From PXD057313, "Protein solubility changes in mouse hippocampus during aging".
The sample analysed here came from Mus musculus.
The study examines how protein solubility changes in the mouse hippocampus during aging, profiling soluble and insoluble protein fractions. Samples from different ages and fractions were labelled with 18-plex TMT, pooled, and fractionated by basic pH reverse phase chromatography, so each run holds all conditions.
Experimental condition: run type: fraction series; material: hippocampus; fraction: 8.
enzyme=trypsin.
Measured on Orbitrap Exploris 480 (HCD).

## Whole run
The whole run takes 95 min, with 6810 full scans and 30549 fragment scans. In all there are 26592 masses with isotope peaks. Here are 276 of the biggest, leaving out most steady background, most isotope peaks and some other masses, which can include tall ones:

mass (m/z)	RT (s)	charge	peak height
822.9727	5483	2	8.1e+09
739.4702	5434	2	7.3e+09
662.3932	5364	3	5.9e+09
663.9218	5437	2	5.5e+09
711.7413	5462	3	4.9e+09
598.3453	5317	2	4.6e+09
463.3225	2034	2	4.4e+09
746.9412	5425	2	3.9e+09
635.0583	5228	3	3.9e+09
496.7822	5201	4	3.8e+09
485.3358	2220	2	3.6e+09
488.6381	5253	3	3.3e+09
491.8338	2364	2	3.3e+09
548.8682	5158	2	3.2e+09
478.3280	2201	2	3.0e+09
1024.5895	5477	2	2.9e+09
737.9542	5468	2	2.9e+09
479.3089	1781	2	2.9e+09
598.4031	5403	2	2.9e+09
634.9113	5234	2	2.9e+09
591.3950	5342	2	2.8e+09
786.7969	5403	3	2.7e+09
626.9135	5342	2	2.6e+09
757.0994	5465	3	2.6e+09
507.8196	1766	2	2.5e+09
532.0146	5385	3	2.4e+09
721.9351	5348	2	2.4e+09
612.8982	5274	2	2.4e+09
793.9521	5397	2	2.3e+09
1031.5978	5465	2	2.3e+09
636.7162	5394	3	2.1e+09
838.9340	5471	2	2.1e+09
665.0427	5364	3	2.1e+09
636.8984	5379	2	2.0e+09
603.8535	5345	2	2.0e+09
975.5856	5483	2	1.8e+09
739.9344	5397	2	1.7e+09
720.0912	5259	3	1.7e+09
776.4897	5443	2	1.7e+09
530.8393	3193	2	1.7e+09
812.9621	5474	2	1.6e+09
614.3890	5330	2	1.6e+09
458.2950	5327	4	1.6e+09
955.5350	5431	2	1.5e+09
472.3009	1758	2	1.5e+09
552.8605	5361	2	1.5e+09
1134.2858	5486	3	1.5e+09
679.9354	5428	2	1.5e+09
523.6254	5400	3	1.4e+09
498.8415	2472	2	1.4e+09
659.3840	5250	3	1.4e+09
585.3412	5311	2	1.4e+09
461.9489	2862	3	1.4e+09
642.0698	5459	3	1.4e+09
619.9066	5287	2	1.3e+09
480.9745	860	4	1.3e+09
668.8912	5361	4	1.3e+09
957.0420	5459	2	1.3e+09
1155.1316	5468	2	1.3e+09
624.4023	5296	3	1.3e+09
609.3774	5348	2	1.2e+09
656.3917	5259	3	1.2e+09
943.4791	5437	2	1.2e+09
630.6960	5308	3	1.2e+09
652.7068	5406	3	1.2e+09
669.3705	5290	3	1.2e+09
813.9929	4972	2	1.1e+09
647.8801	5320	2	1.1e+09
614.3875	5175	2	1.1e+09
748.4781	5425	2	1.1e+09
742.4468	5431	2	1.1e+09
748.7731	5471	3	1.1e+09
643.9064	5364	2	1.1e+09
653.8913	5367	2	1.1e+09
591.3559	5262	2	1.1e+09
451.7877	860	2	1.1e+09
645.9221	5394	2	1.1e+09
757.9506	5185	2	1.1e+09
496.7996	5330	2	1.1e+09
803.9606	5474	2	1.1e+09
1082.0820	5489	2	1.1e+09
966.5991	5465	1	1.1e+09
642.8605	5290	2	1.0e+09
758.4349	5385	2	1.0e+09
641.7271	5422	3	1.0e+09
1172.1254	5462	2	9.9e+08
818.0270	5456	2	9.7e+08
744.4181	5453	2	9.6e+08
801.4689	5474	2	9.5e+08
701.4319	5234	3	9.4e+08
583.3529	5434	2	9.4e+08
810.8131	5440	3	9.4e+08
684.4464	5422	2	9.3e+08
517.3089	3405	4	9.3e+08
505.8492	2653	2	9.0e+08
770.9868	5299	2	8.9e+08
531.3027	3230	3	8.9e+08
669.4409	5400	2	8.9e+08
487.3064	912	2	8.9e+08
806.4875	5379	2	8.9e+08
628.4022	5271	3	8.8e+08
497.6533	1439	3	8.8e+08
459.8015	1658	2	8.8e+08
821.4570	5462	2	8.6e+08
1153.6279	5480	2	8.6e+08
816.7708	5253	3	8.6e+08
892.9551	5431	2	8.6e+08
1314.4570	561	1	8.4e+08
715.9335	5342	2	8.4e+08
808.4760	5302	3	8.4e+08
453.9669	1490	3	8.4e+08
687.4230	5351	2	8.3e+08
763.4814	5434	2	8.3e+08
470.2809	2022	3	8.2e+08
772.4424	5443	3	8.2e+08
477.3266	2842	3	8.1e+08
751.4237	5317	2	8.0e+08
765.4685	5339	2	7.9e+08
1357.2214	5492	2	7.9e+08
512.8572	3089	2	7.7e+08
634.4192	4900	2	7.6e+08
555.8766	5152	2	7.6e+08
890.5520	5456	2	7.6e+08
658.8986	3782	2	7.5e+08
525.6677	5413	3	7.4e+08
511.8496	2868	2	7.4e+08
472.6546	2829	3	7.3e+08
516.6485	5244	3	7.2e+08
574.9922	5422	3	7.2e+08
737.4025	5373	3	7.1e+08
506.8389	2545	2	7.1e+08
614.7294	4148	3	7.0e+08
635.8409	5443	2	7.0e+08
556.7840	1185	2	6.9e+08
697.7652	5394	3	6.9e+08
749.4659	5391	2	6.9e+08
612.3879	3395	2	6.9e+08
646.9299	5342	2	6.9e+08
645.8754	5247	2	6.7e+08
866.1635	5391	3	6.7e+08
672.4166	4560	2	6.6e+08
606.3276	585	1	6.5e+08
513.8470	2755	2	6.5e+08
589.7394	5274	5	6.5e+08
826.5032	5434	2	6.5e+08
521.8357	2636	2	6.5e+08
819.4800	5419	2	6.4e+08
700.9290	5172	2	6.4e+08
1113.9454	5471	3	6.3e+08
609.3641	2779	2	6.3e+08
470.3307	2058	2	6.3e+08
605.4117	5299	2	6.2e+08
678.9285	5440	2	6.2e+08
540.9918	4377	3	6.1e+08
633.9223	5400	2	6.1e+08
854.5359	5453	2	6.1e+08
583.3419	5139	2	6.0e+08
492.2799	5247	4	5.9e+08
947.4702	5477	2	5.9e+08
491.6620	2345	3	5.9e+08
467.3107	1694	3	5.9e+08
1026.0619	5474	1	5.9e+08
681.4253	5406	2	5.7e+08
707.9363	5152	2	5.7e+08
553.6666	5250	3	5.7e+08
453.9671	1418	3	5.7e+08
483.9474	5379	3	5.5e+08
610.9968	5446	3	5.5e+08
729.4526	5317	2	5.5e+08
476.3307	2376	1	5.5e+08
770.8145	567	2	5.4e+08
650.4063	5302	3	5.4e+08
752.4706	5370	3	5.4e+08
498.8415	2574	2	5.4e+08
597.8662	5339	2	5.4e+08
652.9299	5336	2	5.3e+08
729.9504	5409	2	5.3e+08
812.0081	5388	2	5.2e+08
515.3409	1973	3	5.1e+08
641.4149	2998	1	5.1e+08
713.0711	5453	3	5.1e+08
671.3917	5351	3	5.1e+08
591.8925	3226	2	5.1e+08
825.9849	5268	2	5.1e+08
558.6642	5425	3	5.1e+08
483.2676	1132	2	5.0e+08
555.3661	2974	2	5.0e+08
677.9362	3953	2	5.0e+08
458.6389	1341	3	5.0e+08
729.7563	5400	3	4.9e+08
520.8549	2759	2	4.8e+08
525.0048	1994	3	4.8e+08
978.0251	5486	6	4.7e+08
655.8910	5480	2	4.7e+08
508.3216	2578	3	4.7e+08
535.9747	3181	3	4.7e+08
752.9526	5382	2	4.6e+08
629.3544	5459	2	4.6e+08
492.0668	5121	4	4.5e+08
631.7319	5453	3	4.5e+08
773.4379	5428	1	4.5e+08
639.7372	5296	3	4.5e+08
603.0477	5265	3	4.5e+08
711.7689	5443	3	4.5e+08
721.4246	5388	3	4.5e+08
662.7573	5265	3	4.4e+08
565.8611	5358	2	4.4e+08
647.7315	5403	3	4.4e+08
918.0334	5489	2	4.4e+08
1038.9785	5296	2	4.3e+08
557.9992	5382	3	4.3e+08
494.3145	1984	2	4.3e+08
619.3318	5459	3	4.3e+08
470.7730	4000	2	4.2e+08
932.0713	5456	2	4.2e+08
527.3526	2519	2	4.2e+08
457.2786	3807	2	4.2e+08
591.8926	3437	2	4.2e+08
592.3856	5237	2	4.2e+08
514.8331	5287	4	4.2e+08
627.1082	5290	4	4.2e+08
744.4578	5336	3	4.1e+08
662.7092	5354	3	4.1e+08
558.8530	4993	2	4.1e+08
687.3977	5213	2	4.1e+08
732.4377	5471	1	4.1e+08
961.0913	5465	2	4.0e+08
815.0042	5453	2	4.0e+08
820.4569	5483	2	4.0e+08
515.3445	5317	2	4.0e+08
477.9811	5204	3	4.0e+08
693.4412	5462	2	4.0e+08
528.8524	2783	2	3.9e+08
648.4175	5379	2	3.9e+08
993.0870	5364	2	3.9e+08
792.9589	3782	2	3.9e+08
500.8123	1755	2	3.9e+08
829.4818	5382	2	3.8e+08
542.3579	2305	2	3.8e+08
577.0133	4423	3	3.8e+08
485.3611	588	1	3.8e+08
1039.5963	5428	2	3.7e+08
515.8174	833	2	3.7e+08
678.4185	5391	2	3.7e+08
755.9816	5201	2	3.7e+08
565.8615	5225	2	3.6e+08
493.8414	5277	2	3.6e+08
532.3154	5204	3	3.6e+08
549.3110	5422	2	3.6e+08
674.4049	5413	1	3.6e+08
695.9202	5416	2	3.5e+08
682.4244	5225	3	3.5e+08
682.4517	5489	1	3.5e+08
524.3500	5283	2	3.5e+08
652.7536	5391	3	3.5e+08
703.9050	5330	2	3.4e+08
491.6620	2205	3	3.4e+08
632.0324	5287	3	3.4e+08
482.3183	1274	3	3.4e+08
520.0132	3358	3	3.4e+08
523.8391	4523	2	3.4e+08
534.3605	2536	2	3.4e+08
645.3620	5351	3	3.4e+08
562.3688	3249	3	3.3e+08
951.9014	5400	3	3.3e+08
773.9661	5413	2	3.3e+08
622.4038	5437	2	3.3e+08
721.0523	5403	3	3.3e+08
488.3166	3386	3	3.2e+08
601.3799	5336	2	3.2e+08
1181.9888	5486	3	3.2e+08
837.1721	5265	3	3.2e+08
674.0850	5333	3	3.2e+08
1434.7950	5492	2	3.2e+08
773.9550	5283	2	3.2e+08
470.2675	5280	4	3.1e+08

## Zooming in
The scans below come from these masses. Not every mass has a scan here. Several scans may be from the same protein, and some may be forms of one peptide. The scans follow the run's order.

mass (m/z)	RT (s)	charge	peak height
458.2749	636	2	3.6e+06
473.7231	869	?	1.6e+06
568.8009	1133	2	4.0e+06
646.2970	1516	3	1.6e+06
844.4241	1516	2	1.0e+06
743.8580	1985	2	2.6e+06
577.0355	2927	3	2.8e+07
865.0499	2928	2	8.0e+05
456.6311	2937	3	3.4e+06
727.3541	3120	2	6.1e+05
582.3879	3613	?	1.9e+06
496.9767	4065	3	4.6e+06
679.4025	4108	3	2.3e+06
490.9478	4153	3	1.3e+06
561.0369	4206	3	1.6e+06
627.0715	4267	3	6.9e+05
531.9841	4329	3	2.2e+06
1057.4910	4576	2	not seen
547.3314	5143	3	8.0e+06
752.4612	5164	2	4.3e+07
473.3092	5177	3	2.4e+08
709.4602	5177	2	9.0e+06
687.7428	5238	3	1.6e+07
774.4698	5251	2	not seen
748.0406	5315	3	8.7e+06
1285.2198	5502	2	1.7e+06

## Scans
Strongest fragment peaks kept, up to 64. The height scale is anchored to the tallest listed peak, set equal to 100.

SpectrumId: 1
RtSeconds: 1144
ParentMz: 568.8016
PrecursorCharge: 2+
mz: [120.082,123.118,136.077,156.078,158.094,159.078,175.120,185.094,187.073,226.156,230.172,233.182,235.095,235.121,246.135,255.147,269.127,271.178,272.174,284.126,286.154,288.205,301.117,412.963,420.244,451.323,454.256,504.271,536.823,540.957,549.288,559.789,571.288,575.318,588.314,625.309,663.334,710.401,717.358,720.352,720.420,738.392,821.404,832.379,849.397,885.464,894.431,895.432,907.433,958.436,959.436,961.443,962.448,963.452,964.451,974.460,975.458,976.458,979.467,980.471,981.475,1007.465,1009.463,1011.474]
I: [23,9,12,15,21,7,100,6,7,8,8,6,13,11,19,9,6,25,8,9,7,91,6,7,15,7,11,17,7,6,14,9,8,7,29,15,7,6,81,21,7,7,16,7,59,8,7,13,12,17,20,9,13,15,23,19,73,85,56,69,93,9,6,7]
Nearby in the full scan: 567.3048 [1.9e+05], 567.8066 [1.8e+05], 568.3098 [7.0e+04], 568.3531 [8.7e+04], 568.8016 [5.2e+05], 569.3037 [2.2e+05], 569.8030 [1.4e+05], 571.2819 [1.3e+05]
First choice: (+304.21)-DENGELR
Estimated probability: 99%
Protein: Protein phosphatase 1G (Ppm1g, Q61074)
Matched peaks:
y1-NH3 158.094
y1 175.120
y2-NH3 271.178
y2 288.205
internal ENG 301.117
b1 420.244
b2 549.288
y5-NH3 571.288
y5 588.314
b3 663.334
y6 717.358
b4 720.352
a5 821.404
b5 849.397

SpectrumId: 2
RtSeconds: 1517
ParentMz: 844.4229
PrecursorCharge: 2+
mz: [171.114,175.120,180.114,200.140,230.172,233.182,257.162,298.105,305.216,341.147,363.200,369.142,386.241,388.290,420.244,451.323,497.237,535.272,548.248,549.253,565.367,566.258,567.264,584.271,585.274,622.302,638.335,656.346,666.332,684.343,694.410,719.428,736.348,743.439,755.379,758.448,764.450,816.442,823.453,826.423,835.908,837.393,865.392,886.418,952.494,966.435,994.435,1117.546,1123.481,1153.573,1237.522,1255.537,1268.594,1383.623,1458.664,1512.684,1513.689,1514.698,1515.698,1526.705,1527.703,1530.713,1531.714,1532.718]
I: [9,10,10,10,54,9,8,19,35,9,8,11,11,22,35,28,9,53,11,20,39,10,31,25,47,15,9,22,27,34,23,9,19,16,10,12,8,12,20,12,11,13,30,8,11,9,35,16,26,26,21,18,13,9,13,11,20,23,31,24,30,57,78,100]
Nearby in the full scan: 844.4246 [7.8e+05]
First choice: (+304.21)-DDSNEEENK(+304.21)
Estimated probability: 99%
Protein: Thioredoxin-related transmembrane protein 4 (Tmx4, Q8C0L0)
Matched peaks:
tag ion 305.216
b1 420.244
y1 451.323
b2 535.272
y2 565.367
b3 622.302
y3 694.410
b4 736.348
y4 823.453
parent-NH3++ 835.908
a5 837.393
b5 865.392
y5 952.494
a6 966.435
b6 994.435
b7 1123.481
y7 1153.573
b8 1237.522
y8 1268.594

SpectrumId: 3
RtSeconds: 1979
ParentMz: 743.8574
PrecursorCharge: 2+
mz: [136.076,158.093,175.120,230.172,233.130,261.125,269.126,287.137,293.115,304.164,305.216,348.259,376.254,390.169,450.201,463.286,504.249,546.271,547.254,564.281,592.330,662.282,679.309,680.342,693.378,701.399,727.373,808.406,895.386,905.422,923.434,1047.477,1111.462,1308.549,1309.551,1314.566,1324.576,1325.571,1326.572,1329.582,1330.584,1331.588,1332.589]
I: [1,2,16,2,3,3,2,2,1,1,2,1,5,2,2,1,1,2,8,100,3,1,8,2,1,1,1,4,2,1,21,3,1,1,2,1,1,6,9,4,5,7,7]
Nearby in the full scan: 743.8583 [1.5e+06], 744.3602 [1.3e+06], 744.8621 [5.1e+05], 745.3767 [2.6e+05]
First choice: (+304.21)-ASETDDPYER
Estimated probability: 99%
Protein: Oxysterol-binding protein-related protein 6 (Osbpl6, Q8BXR9)
Matched peaks:
Y immonium 136.076
y1-NH3 158.093
y1 175.120
internal PY-CO 233.130
internal PY 261.125
y2-NH3 287.137
internal YE 293.115
y2 304.164
tag ion 305.216
a1 348.259
b1 376.254
internal PYE 390.169
y3-NH3 450.201
b2 463.286
y4-H2O 546.271
y4-NH3 547.254
y4 564.281
b3 592.330
y5-NH3 662.282
y5 679.309
b4 693.378
b5 808.406
y7 895.386
b6-H2O 905.422
b6 923.434
y9 1111.462

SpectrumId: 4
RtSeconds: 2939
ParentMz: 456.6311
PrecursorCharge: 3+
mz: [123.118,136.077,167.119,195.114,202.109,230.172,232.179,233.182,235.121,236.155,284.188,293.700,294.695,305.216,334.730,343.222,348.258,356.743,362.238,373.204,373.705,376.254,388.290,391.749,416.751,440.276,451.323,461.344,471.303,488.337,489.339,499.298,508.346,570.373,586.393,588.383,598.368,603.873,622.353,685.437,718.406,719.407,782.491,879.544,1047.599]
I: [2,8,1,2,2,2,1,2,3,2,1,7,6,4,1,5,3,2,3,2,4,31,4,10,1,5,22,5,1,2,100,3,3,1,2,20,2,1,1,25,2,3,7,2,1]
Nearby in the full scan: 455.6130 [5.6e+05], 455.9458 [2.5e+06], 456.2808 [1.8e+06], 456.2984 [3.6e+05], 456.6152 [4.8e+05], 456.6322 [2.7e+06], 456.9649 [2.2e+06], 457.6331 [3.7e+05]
First choice: (+304.21)-ALPPPHK(+304.21)
Estimated probability: 75%
Matched peaks:
internal PP-CO 167.119
internal PP 195.114
internal PH 235.121
y2++ 294.695
tag ion 305.216
y3++ 343.222
a1 348.258
b1 376.254
y4++ 391.749
y5++ 440.276
y1 451.323
a2 461.344
b2 489.339
y2-H2O 570.373
b3 586.393
y2 588.383
y3 685.437
y4 782.491
y5 879.544

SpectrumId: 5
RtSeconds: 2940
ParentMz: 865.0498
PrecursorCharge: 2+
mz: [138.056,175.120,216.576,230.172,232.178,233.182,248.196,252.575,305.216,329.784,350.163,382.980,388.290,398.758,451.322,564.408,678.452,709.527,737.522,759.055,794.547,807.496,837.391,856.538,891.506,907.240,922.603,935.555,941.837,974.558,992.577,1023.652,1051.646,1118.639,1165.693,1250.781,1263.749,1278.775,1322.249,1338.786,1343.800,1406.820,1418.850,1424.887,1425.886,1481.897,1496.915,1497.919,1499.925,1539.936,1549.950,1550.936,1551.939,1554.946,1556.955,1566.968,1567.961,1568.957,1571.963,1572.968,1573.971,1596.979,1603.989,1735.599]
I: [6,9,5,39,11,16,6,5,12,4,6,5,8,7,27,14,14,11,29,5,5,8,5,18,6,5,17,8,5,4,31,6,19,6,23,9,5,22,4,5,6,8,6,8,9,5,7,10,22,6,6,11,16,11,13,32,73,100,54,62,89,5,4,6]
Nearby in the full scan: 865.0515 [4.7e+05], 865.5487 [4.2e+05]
First choice: (+304.21)-K(+304.21)GQENLK(+304.21)
Estimated probability: 99%
Protein: Striatin (Strn, O55106) (or a close relative)
Matched peaks:
tag ion 305.216
y1 451.322
y2 564.408
y3 678.452
a1 709.527
b1 737.522
b2 794.547
y4 807.496
parent-NH3++ 856.538
b3 922.603
y5 935.555
y6-H2O 974.558
y6 992.577
a4 1023.652
b4 1051.646
b5 1165.693
a6 1250.781
b6 1278.775

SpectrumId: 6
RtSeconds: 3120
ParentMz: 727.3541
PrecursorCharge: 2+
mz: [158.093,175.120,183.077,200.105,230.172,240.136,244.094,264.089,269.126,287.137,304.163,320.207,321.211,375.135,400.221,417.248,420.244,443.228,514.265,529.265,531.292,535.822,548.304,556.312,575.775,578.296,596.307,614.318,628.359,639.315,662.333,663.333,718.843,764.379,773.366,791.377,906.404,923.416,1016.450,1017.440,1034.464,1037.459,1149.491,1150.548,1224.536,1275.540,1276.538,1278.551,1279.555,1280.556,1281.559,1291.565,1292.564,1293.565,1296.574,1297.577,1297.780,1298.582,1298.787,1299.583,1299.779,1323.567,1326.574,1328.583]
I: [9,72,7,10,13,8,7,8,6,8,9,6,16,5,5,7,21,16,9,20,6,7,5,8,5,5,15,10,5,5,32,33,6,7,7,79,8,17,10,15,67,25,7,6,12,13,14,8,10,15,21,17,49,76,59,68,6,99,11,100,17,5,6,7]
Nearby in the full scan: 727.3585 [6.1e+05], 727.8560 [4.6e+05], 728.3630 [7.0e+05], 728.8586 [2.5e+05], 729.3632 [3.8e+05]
First choice: (+304.21)-DQDEMNLER
Estimated probability: 99%
Protein: SH3 and PX domain-containing protein 2B (Sh3pxd2b, A2AAY5)
Matched peaks:
y1-NH3 158.093
y1 175.120
y2-NH3 287.137
y2 304.163
internal EMN 375.135
y3-NH3 400.221
y3 417.248
b1 420.244
y4-NH3 514.265
y4 531.292
b2 548.304
y5 662.333
b3 663.333
parent-NH3++ 718.843
y6-H2O 773.366
y6 791.377
y7 906.404
b5 923.416
y8-H2O 1016.450
y8-NH3 1017.440
y8 1034.464
b6 1037.459
b7 1150.548

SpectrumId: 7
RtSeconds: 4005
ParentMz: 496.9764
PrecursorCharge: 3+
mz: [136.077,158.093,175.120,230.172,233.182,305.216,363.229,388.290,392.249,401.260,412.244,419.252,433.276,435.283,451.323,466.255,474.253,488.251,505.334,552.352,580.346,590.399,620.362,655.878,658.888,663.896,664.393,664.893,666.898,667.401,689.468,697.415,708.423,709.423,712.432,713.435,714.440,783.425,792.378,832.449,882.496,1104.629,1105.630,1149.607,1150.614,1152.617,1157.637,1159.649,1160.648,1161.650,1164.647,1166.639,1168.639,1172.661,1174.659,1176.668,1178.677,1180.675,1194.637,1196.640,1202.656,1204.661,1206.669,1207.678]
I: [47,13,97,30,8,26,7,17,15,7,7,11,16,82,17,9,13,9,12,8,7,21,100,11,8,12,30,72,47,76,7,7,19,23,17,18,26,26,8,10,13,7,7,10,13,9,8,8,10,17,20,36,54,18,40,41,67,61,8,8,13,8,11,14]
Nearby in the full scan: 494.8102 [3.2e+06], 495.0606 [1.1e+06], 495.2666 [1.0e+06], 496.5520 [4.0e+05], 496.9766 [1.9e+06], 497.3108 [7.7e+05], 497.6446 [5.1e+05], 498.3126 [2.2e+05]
First choice: (+304.21)-SLDYVK(+304.21)R
Estimated probability: 98%
Protein: LanC-like protein 2 (Lancl2, Q9JJK2)
Matched peaks:
Y immonium 136.077
y1-NH3 158.093
y1 175.120
tag ion 305.216
b1 392.249
y4++ 435.283
b2 505.334
y2-NH3 590.399
b3 620.362
y3-NH3 689.468
b4 783.425
b5 882.496

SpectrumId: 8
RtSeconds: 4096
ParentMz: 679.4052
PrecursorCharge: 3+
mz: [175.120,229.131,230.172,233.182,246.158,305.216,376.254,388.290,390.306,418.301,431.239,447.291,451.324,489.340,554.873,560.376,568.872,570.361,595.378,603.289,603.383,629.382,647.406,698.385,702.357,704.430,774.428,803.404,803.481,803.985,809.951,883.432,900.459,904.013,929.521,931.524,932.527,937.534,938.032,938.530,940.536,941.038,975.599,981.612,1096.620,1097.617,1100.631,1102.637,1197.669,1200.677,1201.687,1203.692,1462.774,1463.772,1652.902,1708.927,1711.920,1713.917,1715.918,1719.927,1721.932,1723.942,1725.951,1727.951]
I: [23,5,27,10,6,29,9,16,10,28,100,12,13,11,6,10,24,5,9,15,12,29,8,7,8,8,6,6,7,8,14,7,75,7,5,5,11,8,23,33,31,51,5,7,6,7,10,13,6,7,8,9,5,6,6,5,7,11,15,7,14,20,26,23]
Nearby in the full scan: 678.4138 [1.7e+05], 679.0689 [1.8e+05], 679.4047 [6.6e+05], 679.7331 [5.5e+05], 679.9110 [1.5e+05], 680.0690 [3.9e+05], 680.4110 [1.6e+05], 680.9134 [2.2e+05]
First choice: (+304.21)-LANTK(+304.21)PTVGDGQAR
Estimated probability: 90%
Protein: Poly(ADP-ribose) glycohydrolase (Parg, O88622)
Matched peaks:
y1 175.120
y2-NH3 229.131
y2 246.158
tag ion 305.216
a1 390.306
b1 418.301
y4 431.239
b2 489.340
b5++ 568.872
y6 603.289
b3 603.383
y7 702.357
b4 704.430
y12++ 774.428
y8 803.404
b10++ 803.481
b10++ iso1 803.985
y13++ 809.951
y9-NH3 883.432
y9 900.459

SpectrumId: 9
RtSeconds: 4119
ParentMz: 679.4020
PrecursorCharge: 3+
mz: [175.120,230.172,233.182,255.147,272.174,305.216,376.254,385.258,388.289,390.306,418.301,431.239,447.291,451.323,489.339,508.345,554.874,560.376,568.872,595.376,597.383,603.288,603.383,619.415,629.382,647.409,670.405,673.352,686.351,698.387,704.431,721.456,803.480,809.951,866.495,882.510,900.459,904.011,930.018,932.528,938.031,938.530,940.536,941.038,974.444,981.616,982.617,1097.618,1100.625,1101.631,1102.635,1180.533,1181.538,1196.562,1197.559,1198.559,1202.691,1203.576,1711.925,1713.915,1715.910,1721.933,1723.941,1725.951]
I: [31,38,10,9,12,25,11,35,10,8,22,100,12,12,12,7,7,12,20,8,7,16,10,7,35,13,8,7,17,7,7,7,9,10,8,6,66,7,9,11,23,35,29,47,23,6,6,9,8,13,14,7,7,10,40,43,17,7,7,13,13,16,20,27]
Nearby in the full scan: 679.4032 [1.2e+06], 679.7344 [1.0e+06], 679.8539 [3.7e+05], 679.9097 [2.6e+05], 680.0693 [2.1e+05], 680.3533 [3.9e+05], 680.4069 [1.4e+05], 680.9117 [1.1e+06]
The same precursor as scan 8 and at about the same time. The peaks in common include scan 8's b4, b5++, b10++, y1, y4, y6, y9 and y13++.
First choice: (+304.21)-LANTK(+304.21)PTVGDGQAR
Estimated probability: 99%
Protein: Poly(ADP-ribose) glycohydrolase (Parg, O88622)
Matched peaks:
y1 175.120
tag ion 305.216
a1 390.306
b1 418.301
y4 431.239
b2 489.339
b5++ 568.872
y6 603.288
b3 603.383
b4 704.431
b10++ 803.480
y13++ 809.951
y9 900.459

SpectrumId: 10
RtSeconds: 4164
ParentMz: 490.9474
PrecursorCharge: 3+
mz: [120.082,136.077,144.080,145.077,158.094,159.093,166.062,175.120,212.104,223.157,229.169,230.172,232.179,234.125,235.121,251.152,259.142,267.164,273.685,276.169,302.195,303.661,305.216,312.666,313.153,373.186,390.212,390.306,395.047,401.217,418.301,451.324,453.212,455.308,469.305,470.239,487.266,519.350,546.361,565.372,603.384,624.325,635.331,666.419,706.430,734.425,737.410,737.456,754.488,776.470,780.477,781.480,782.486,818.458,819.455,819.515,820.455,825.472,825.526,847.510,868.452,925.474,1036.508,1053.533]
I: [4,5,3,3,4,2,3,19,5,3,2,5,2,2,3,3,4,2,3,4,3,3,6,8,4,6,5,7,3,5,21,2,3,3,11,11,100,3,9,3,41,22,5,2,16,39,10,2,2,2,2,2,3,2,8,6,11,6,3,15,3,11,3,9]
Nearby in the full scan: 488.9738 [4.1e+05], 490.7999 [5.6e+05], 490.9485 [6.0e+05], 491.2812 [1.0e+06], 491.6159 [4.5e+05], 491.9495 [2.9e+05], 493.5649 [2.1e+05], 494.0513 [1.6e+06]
First choice: (+304.21)-IQGMLHPNTR
Estimated probability: 99%
Protein: Laminin subunit beta-2 (Lamb2, Q61292)
Matched peaks:
y1-NH3 158.094
y1 175.120
internal PN 212.104
internal LH-CO 223.157
internal HP 235.121
internal LH 251.152
y2-NH3 259.142
y2 276.169
y5-H2O++ 303.661
tag ion 305.216
y5++ 312.666
internal PNT 313.153
y3-NH3 373.186
y3 390.212
a1 390.306
b1 418.301
y4-NH3 470.239
y4 487.266
b2 546.361
b3 603.384
y5 624.325
a4 706.430
b4 734.425
y6 737.410
a5 819.515
b5 847.510
y7 868.452
y8 925.474
y9-NH3 1036.508
y9 1053.533

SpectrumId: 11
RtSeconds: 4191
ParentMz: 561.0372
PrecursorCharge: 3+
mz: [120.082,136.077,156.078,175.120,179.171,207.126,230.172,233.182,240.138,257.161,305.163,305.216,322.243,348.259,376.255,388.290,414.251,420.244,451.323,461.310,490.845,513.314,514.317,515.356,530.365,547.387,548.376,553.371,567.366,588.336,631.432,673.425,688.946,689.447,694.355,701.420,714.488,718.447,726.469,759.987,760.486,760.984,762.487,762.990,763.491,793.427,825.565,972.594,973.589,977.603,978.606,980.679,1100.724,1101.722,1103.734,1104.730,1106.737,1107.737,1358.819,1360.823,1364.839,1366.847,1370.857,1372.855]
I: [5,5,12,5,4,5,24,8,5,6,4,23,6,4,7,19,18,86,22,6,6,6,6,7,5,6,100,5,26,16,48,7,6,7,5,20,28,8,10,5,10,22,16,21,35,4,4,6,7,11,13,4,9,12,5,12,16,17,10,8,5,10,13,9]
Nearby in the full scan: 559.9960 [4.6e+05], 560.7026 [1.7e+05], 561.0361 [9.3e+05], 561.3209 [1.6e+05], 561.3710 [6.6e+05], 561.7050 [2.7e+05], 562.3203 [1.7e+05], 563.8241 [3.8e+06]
First choice: (+304.21)-DPALK(+304.21)PK(+304.21)
Estimated probability: 99%
Protein: RNA demethylase ALKBH5 (Alkbh5, Q3TSG4)
Matched peaks:
tag ion 305.216
b1 420.244
y1 451.323
y3++ 490.845
y2-H2O 530.365
y4++ 547.387
y2 548.376
b5++ 567.366
b3 588.336
y6++ 631.432
a4 673.425
b4 701.420
internal PALK(+304.21) 714.488
y3 980.679

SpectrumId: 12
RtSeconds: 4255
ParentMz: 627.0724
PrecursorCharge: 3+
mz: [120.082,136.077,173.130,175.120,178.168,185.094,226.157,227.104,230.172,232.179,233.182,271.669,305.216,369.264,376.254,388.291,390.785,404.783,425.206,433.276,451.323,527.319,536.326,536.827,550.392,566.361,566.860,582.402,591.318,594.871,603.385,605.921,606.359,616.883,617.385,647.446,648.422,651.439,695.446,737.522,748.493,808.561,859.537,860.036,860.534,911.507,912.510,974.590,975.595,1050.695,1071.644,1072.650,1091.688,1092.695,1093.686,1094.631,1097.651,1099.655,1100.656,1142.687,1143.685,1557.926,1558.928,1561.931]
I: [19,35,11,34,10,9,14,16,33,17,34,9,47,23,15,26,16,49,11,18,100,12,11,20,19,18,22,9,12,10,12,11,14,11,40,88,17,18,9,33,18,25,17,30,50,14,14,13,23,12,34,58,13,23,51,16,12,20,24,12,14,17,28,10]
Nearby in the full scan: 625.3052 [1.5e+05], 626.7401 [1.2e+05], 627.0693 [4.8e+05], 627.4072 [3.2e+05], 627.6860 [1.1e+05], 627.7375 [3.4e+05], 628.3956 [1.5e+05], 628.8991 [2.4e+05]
First choice: (+304.21)-K(+304.21)APPETPVK(+304.21)
Estimated probability: 99%
Protein: RNA-binding protein 45 (Rbm45, Q8BHN5)
Matched peaks:
tag ion 305.216
b1++ 369.264
b2++ 404.783
internal PPET 425.206
y1 451.323
y7-H2O++ 527.319
y7++ 536.326
y2 550.392
b5++ 566.361
b5++ iso1 566.860
b6++ 616.883
y3 647.446
b1 737.522
y4 748.493
b2 808.561
y6 974.590
y7 1071.644
y8 1142.687
y8 iso1 1143.685

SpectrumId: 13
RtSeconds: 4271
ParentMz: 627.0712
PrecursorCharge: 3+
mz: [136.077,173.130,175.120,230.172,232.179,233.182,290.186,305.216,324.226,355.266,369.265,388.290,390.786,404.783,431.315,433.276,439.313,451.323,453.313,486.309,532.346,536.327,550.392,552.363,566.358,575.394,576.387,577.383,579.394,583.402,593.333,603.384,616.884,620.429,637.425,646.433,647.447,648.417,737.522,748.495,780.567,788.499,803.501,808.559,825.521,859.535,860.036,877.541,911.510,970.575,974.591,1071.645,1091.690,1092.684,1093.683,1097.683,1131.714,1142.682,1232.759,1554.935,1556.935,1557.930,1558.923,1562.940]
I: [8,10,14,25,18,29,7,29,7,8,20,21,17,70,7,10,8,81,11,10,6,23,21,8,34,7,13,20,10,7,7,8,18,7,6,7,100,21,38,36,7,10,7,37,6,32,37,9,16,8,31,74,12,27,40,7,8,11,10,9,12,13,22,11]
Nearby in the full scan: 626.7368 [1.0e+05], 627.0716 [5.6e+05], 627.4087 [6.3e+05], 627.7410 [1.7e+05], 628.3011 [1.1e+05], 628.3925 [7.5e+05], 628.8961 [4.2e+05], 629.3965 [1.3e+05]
The same precursor as scan 12 and at about the same time. Shared peaks include that scan's y1, y2, y3, y4, y6, y7, y7++ and y8.
First choice: (+304.21)-K(+304.21)APPETPVK(+304.21)
Estimated probability: 99%
Protein: RNA-binding protein 45 (Rbm45, Q8BHN5)
Matched peaks:
tag ion 305.216
y3++ 324.226
b1++ 369.265
b2++ 404.783
y1 451.323
b3++ 453.313
y7++ 536.327
y2 550.392
b5++ 566.358
b6++ 616.884
y3 647.447
b1 737.522
y4 748.495
a2 780.567
b2 808.559
y5-H2O 859.535
y5 877.541
y6 974.591
y7 1071.645
b5 1131.714
y8 1142.682
b6 1232.759

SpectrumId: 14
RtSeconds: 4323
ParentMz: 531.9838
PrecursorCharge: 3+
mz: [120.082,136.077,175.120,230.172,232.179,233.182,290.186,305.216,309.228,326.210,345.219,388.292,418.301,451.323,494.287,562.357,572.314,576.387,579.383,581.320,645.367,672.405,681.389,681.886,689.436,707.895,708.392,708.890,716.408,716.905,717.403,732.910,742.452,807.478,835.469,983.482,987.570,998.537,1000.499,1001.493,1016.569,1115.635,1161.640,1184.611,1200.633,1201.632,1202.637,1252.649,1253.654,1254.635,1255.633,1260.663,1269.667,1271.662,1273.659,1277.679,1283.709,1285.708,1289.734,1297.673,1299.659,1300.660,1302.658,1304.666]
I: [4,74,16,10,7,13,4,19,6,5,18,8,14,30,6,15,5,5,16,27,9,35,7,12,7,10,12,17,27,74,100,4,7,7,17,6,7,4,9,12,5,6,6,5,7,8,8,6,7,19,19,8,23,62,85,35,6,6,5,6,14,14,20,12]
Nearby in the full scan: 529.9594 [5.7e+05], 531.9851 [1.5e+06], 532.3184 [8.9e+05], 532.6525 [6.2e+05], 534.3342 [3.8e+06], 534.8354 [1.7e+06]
First choice: (+304.21)-IRDYYQK(+304.21)
Estimated probability: 95%
Protein: Slit homolog 2 protein (Slit2, Q9R1B9)
Matched peaks:
Y immonium 136.077
tag ion 305.216
b3++ 345.219
b1 418.301
y1 451.323
y2-NH3 562.357
b6++ 572.314
y2 579.383
b3-NH3 672.405
b3 689.436
y3 742.452
b4-NH3 835.469
b5-NH3 998.537

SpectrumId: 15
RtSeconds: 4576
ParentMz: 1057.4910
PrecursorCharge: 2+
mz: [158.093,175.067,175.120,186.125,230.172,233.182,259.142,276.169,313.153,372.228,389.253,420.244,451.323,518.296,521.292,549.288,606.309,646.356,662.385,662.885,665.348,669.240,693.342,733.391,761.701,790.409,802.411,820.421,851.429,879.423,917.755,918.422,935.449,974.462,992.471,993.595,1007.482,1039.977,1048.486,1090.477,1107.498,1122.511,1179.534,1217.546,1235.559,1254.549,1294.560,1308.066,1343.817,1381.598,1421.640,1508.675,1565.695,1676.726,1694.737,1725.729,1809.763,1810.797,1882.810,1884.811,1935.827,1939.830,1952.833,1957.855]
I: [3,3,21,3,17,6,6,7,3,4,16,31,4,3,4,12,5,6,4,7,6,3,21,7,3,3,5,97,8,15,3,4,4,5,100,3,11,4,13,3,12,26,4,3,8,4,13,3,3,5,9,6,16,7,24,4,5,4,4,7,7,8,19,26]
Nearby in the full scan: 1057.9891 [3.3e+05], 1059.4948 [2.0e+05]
First choice: (+304.21)-DEGSWQDGDSSQEITR
Estimated probability: 99%
Protein: 182 kDa tankyrase-1-binding protein (Tnks1bp1, P58871)
Matched peaks:
y1-NH3 158.093
y1 175.120
y2-NH3 259.142
y2 276.169
y3-NH3 372.228
y3 389.253
b1 420.244
y4 518.296
a2 521.292
b2 549.288
b3 606.309
y5 646.356
a4 665.348
b4 693.342
y6 733.391
y7-H2O 802.411
y7 820.421
a5 851.429
b5 879.423
y8-NH3 918.422
y8 935.449
y9-H2O 974.462
y9 992.471
b6 1007.482
parent-H2O++ 1048.486
y10-NH3 1090.477
y10 1107.498
b7 1122.511
b8 1179.534
y11-H2O 1217.546
y11 1235.559
b9 1294.560
b10 1381.598
y12 1421.640
y13 1508.675
y14 1565.695
y15-H2O 1676.726
y15 1694.737
b13 1725.729

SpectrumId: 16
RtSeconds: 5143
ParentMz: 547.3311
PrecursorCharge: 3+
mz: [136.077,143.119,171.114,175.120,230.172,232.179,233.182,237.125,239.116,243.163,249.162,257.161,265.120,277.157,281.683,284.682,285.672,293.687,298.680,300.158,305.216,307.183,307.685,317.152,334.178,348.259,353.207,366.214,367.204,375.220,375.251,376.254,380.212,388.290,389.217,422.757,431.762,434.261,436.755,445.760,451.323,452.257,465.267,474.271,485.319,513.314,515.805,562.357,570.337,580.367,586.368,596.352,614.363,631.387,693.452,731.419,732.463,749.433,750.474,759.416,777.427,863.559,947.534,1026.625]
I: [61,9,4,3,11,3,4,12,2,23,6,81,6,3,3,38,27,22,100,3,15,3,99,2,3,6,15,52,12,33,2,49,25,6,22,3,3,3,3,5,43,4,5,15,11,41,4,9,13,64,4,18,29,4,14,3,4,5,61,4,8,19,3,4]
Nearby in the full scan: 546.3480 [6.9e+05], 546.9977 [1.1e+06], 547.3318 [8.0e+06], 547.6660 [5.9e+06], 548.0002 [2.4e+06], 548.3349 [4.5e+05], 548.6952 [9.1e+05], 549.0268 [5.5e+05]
First choice: (+304.21)-AHTYLGIEK(+304.21)
Estimated probability: 99%
Protein: Utrophin (Utrn, E9Q6R7)
Matched peaks:
Y immonium 136.077
internal LG-CO 143.119
internal LG 171.114
internal TY-CO 237.125
internal HT 239.116
internal YL-CO 249.162
b2++ 257.161
internal TY 265.120
internal YL 277.157
y2-H2O++ 281.683
b3-H2O++ 298.680
internal GIE 300.158
tag ion 305.216
b3++ 307.685
internal YLG 334.178
a1 348.259
b1 376.254
b4-H2O++ 380.212
b4++ 389.217
b5-H2O++ 436.755
b5++ 445.760
y1 451.323
b6-H2O++ 465.267
b6++ 474.271
a2 485.319
b2 513.314
y2-H2O 562.357
y2 580.367
a3 586.368
b3-H2O 596.352
b3 614.363
y3 693.452
y4-H2O 732.463
a4 749.433
y4 750.474
b4-H2O 759.416
b4 777.427
y5 863.559
b6 947.534
y6 1026.625

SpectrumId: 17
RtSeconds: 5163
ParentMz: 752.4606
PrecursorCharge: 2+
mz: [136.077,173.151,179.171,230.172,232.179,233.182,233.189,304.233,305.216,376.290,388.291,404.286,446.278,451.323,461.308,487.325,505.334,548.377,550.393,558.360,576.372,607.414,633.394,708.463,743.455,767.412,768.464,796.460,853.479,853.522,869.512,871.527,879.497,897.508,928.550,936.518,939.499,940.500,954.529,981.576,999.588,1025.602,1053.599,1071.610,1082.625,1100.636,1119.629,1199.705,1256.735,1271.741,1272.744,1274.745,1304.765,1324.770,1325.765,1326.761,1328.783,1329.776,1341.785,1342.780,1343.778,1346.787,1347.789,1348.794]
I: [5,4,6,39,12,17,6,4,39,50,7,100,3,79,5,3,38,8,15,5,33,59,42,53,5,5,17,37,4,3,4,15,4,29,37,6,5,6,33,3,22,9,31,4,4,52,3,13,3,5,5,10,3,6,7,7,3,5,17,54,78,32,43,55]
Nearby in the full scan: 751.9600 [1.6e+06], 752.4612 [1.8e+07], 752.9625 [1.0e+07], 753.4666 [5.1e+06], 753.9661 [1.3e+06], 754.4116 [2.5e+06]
First choice: (+304.21)-VTAGYTGVK(+304.21)
Estimated probability: 99%
Protein: Microtubule-actin cross-linking factor 1, isoforms 1/2/3/4 (Macf1, Q9QXZ0)
Matched peaks:
Y immonium 136.077
tag ion 305.216
a1 376.290
b1 404.286
y1 451.323
b2-H2O 487.325
b2 505.334
a3 548.377
y2 550.393
b3-H2O 558.360
b3 576.372
y3 607.414
b4 633.394
y4 708.463
parent-H2O++ 743.455
a5 768.464
b5 796.460
y5-H2O 853.522
a6 869.512
y5 871.527
b6-H2O 879.497
b6 897.508
y6 928.550
b7-H2O 936.518
b7 954.529
y7-H2O 981.576
y7 999.588
a8 1025.602
b8 1053.599
y8-H2O 1082.625
y8 1100.636

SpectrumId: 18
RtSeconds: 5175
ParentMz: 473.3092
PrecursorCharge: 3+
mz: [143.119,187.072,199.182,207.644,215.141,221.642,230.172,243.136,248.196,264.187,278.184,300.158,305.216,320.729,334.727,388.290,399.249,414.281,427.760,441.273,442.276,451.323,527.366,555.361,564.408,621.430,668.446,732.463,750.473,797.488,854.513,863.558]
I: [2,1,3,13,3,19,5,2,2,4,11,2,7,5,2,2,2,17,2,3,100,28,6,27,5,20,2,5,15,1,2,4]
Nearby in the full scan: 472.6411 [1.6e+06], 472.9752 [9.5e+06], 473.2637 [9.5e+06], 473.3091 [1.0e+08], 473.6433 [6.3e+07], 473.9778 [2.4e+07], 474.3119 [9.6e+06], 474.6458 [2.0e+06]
First choice: (+304.21)-HIIEGLK(+304.21)
Estimated probability: 99%
Protein: Voltage-gated potassium channel subunit beta-2 (Kcnab2, P62482) (or a close relative)
Matched peaks:
internal EG 187.072
internal IE-CO 215.141
b1++ 221.642
internal IE 243.136
b2++ 278.184
internal IEG 300.158
tag ion 305.216
b3++ 334.727
b4++ 399.249
a1 414.281
b5++ 427.760
b1 442.276
y1 451.323
a2 527.366
b2 555.361
y2 564.408
y3 621.430
b3 668.446
y4-H2O 732.463
y4 750.473
b4 797.488
b5 854.513
y5 863.558

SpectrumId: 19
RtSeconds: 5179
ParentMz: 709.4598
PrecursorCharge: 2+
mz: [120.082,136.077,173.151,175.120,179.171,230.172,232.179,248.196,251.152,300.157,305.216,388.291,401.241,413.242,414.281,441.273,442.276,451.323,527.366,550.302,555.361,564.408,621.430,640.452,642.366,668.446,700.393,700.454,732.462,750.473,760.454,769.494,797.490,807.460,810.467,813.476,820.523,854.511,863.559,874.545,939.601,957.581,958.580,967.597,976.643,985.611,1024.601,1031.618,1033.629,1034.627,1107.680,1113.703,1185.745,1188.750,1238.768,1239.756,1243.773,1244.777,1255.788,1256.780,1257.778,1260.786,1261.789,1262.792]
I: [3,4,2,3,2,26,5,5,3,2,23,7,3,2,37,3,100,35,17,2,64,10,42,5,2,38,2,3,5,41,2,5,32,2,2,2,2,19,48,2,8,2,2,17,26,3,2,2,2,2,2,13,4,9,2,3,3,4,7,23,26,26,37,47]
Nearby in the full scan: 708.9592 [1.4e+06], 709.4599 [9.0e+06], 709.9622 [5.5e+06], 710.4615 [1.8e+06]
Same neutral mass as scan 18, in a different charge state and at about the same time. The peaks in common include that scan's b3, b4, b5, y1, y2, y3, y4 and y5.
First choice: (+304.21)-HIIEGLK(+304.21)
Estimated probability: 99%
Protein: Voltage-gated potassium channel subunit beta-2 (Kcnab2, P62482) (or a close relative)
Matched peaks:
internal IEG 300.157
tag ion 305.216
internal IIEG 413.242
a1 414.281
b1 442.276
y1 451.323
a2 527.366
b2 555.361
y2 564.408
y3 621.430
a3 640.452
b3 668.446
parent-H2O++ 700.454
y4-H2O 732.462
y4 750.473
a4 769.494
b4 797.490
b5 854.511
y5 863.559
a6 939.601
b6 967.597
y6 976.643

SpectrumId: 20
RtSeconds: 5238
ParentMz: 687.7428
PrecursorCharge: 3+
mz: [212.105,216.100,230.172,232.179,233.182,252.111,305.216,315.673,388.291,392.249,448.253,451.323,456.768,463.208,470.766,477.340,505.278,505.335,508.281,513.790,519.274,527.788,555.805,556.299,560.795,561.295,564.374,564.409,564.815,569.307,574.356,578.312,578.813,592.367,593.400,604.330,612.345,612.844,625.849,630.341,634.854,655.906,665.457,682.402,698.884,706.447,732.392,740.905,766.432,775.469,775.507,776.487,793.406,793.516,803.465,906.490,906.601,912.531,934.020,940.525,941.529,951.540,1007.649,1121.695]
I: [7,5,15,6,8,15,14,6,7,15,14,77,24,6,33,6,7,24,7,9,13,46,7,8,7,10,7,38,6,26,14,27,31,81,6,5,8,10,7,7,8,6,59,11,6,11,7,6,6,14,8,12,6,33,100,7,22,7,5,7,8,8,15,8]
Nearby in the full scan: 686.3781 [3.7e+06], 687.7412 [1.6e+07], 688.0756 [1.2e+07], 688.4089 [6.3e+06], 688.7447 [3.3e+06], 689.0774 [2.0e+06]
First choice: (+304.21)-SLSPNHNTLQTLK(+304.21)
Estimated probability: 99%
Protein: E3 ubiquitin-protein ligase MYCBP2 (Mycbp2, Q7TPH6)
Matched peaks:
internal PN 212.105
internal NT 216.100
internal NH 252.111
tag ion 305.216
b1 392.249
y1 451.323
internal PNHN 463.208
b6++ 470.766
a2 477.340
b2 505.335
b7-NH3++ 519.274
b7++ 527.788
a3 564.374
y2 564.409
b8-H2O++ 569.307
b3-H2O 574.356
b8++ 578.312
b8++ iso1 578.813
b3 592.367
b9-H2O++ 625.849
b9++ 634.854
y3 665.457
b10++ 698.884
a5 775.469
y4-H2O 775.507
y4-NH3 776.487
y4 793.516
b5 803.465
y5 906.601
a6 912.531
b6 940.525
b6 iso1 941.529
y6 1007.649
y7 1121.695

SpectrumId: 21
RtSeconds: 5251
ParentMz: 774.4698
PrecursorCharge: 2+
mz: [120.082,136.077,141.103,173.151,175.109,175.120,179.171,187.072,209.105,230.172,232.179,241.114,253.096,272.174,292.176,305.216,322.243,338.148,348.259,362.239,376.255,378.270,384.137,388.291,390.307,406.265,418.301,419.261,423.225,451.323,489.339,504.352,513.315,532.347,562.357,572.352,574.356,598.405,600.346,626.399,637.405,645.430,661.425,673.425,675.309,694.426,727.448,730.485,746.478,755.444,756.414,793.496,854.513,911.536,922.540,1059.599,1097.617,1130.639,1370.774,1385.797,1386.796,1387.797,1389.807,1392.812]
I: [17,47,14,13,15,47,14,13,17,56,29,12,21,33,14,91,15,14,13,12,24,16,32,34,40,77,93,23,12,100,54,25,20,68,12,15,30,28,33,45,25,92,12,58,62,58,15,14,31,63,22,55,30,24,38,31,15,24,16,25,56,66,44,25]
First choice: (+304.21)-LAHEVGWK(+304.21)
Estimated probability: 99%
Protein: Large ribosomal subunit protein uL13 (Rpl13a, P19253)
Matched peaks:
tag ion 305.216
internal AHE 338.148
a1 390.307
b1 418.301
y1 451.323
b2 489.339
a3 598.405
b3 626.399
y2 637.405
y3 694.426
a4 727.448
b4 755.444
y4 793.496
b5 854.513
b6 911.536
y5 922.540
y6 1059.599
b7 1097.617
y7 1130.639

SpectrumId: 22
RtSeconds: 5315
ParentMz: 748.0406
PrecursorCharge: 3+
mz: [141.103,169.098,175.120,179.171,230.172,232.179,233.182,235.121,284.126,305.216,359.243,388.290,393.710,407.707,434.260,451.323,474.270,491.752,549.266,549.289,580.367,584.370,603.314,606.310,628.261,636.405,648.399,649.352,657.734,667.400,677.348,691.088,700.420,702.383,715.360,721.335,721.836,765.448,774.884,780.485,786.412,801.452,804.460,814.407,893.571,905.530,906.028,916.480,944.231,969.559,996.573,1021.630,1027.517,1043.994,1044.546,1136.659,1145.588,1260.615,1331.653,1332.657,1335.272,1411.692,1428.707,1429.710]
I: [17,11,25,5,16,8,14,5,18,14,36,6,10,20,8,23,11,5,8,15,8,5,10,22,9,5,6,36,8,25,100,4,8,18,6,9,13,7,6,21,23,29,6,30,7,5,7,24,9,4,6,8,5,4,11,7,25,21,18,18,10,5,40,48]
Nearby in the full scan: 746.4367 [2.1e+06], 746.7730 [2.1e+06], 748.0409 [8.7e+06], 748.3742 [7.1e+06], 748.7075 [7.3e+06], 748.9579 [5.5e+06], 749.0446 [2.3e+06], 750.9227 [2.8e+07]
First choice: (+304.21)-EDGAHPADTQDVVEDALR
Estimated probability: 99%
Protein: Thioredoxin-related transmembrane protein 4 (Tmx4, Q8C0L0)
Matched peaks:
internal PA-CO 141.103
internal PA 169.098
y1 175.120
internal HP 235.121
internal PAD 284.126
tag ion 305.216
y3 359.243
b5++ 407.707
b1 434.260
y4 474.270
b7++ 491.752
b8++ 549.266
b2 549.289
y5 603.314
b3 606.310
internal PADTQD 628.261
a4 649.352
b4 677.348
y6 702.383
b11++ 721.335
b11++ iso1 721.836
a5 786.412
y7 801.452
b5 814.407
y8 916.480
y9-NH3 1027.517
y9 1044.546
y10 1145.588
y11 1260.615
y12 1331.653
y12 iso1 1332.657
y13-NH3 1411.692
y13 1428.707
y13 iso1 1429.710

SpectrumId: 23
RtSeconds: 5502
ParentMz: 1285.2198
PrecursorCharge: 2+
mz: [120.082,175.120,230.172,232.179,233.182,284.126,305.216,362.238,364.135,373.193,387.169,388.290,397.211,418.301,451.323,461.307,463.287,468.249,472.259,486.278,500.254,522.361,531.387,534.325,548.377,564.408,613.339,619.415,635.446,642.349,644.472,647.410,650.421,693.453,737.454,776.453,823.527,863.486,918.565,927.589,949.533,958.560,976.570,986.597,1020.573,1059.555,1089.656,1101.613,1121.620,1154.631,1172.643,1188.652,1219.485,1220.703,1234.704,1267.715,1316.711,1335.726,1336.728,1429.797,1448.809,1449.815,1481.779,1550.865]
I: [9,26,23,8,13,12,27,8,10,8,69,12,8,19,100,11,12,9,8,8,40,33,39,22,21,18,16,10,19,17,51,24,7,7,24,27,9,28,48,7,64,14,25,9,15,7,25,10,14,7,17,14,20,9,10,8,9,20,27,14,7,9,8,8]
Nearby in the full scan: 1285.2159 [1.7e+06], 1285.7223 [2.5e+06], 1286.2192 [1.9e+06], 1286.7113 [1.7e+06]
First choice: (+304.21)-GTALESLIMDITAPDSQAK(+304.21)
Estimated probability: 99%
Protein: Microtubule-actin cross-linking factor 1, isoforms 1/2/3/4 (Macf1, Q9QXZ0)
Matched peaks:
internal APD 284.126
tag ion 305.216
b1 362.238
y1 451.323
b2 463.287
y2 522.361
b3 534.325
a4 619.415
b4 647.410
y3 650.421
y4 737.454
b5 776.453
b6 863.486
y6 949.533
b7-H2O 958.560
b7 976.570
y7 1020.573
b8 1089.656
y8 1121.620
b9 1220.703
y9 1234.704
b10 1335.726
b10 iso1 1336.728
b11 1448.809
b11 iso1 1449.815

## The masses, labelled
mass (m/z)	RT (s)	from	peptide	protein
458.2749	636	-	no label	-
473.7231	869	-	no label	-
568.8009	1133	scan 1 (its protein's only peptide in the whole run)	(+304.21)-DENGELR	Ppm1g (rests on one peptide)
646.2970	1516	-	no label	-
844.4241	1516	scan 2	(+304.21)-DDSNEEENK(+304.21)	Tmx4
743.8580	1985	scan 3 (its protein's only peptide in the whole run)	(+304.21)-ASETDDPYER	Osbpl6 (rests on one peptide)
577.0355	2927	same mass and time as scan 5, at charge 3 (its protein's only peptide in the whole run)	(+304.21)-K(+304.21)GQENLK(+304.21)	Strn (or a close relative) (rests on one peptide)
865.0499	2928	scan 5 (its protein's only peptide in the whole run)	(+304.21)-K(+304.21)GQENLK(+304.21)	Strn (or a close relative) (rests on one peptide)
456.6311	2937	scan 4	(+304.21)-ALPPPHK(+304.21) (uncertain)	-
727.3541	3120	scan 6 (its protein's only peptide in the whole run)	(+304.21)-DQDEMNLER	Sh3pxd2b (rests on one peptide)
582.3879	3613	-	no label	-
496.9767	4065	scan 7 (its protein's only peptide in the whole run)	(+304.21)-SLDYVK(+304.21)R	Lancl2 (rests on one peptide)
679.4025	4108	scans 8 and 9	(+304.21)-LANTK(+304.21)PTVGDGQAR	Parg
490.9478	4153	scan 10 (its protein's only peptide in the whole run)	(+304.21)-IQGMLHPNTR	Lamb2 (rests on one peptide)
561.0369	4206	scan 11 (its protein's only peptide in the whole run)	(+304.21)-DPALK(+304.21)PK(+304.21)	Alkbh5 (rests on one peptide)
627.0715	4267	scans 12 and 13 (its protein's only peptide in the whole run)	(+304.21)-K(+304.21)APPETPVK(+304.21)	Rbm45 (rests on one peptide)
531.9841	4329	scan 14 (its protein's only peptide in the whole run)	(+304.21)-IRDYYQK(+304.21)	Slit2 (rests on one peptide)
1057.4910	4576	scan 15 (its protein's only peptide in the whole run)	(+304.21)-DEGSWQDGDSSQEITR	Tnks1bp1 (rests on one peptide)
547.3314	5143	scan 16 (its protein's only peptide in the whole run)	(+304.21)-AHTYLGIEK(+304.21)	Utrn (rests on one peptide)
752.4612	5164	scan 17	(+304.21)-VTAGYTGVK(+304.21)	Macf1
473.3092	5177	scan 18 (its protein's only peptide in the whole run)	(+304.21)-HIIEGLK(+304.21)	Kcnab2 (or a close relative) (rests on one peptide)
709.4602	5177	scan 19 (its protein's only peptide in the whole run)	(+304.21)-HIIEGLK(+304.21)	Kcnab2 (or a close relative) (rests on one peptide)
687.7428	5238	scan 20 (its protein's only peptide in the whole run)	(+304.21)-SLSPNHNTLQTLK(+304.21)	Mycbp2 (rests on one peptide)
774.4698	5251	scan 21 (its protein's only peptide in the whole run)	(+304.21)-LAHEVGWK(+304.21)	Rpl13a (rests on one peptide)
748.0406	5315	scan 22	(+304.21)-EDGAHPADTQDVVEDALR	Tmx4
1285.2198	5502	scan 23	(+304.21)-GTALESLIMDITAPDSQAK(+304.21)	Macf1

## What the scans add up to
- Scans 2 and 22: 2 peptides of Thioredoxin-related transmembrane protein 4 (Tmx4, Q8C0L0). These scans cover residues 245-253 and 307-324 of its 335 residues.
- Scans 17 and 23: 2 peptides of Microtubule-actin cross-linking factor 1, isoforms 1/2/3/4 (Macf1, Q9QXZ0). These scans cover residues 207-215 and 4352-4370 of its 7354 residues.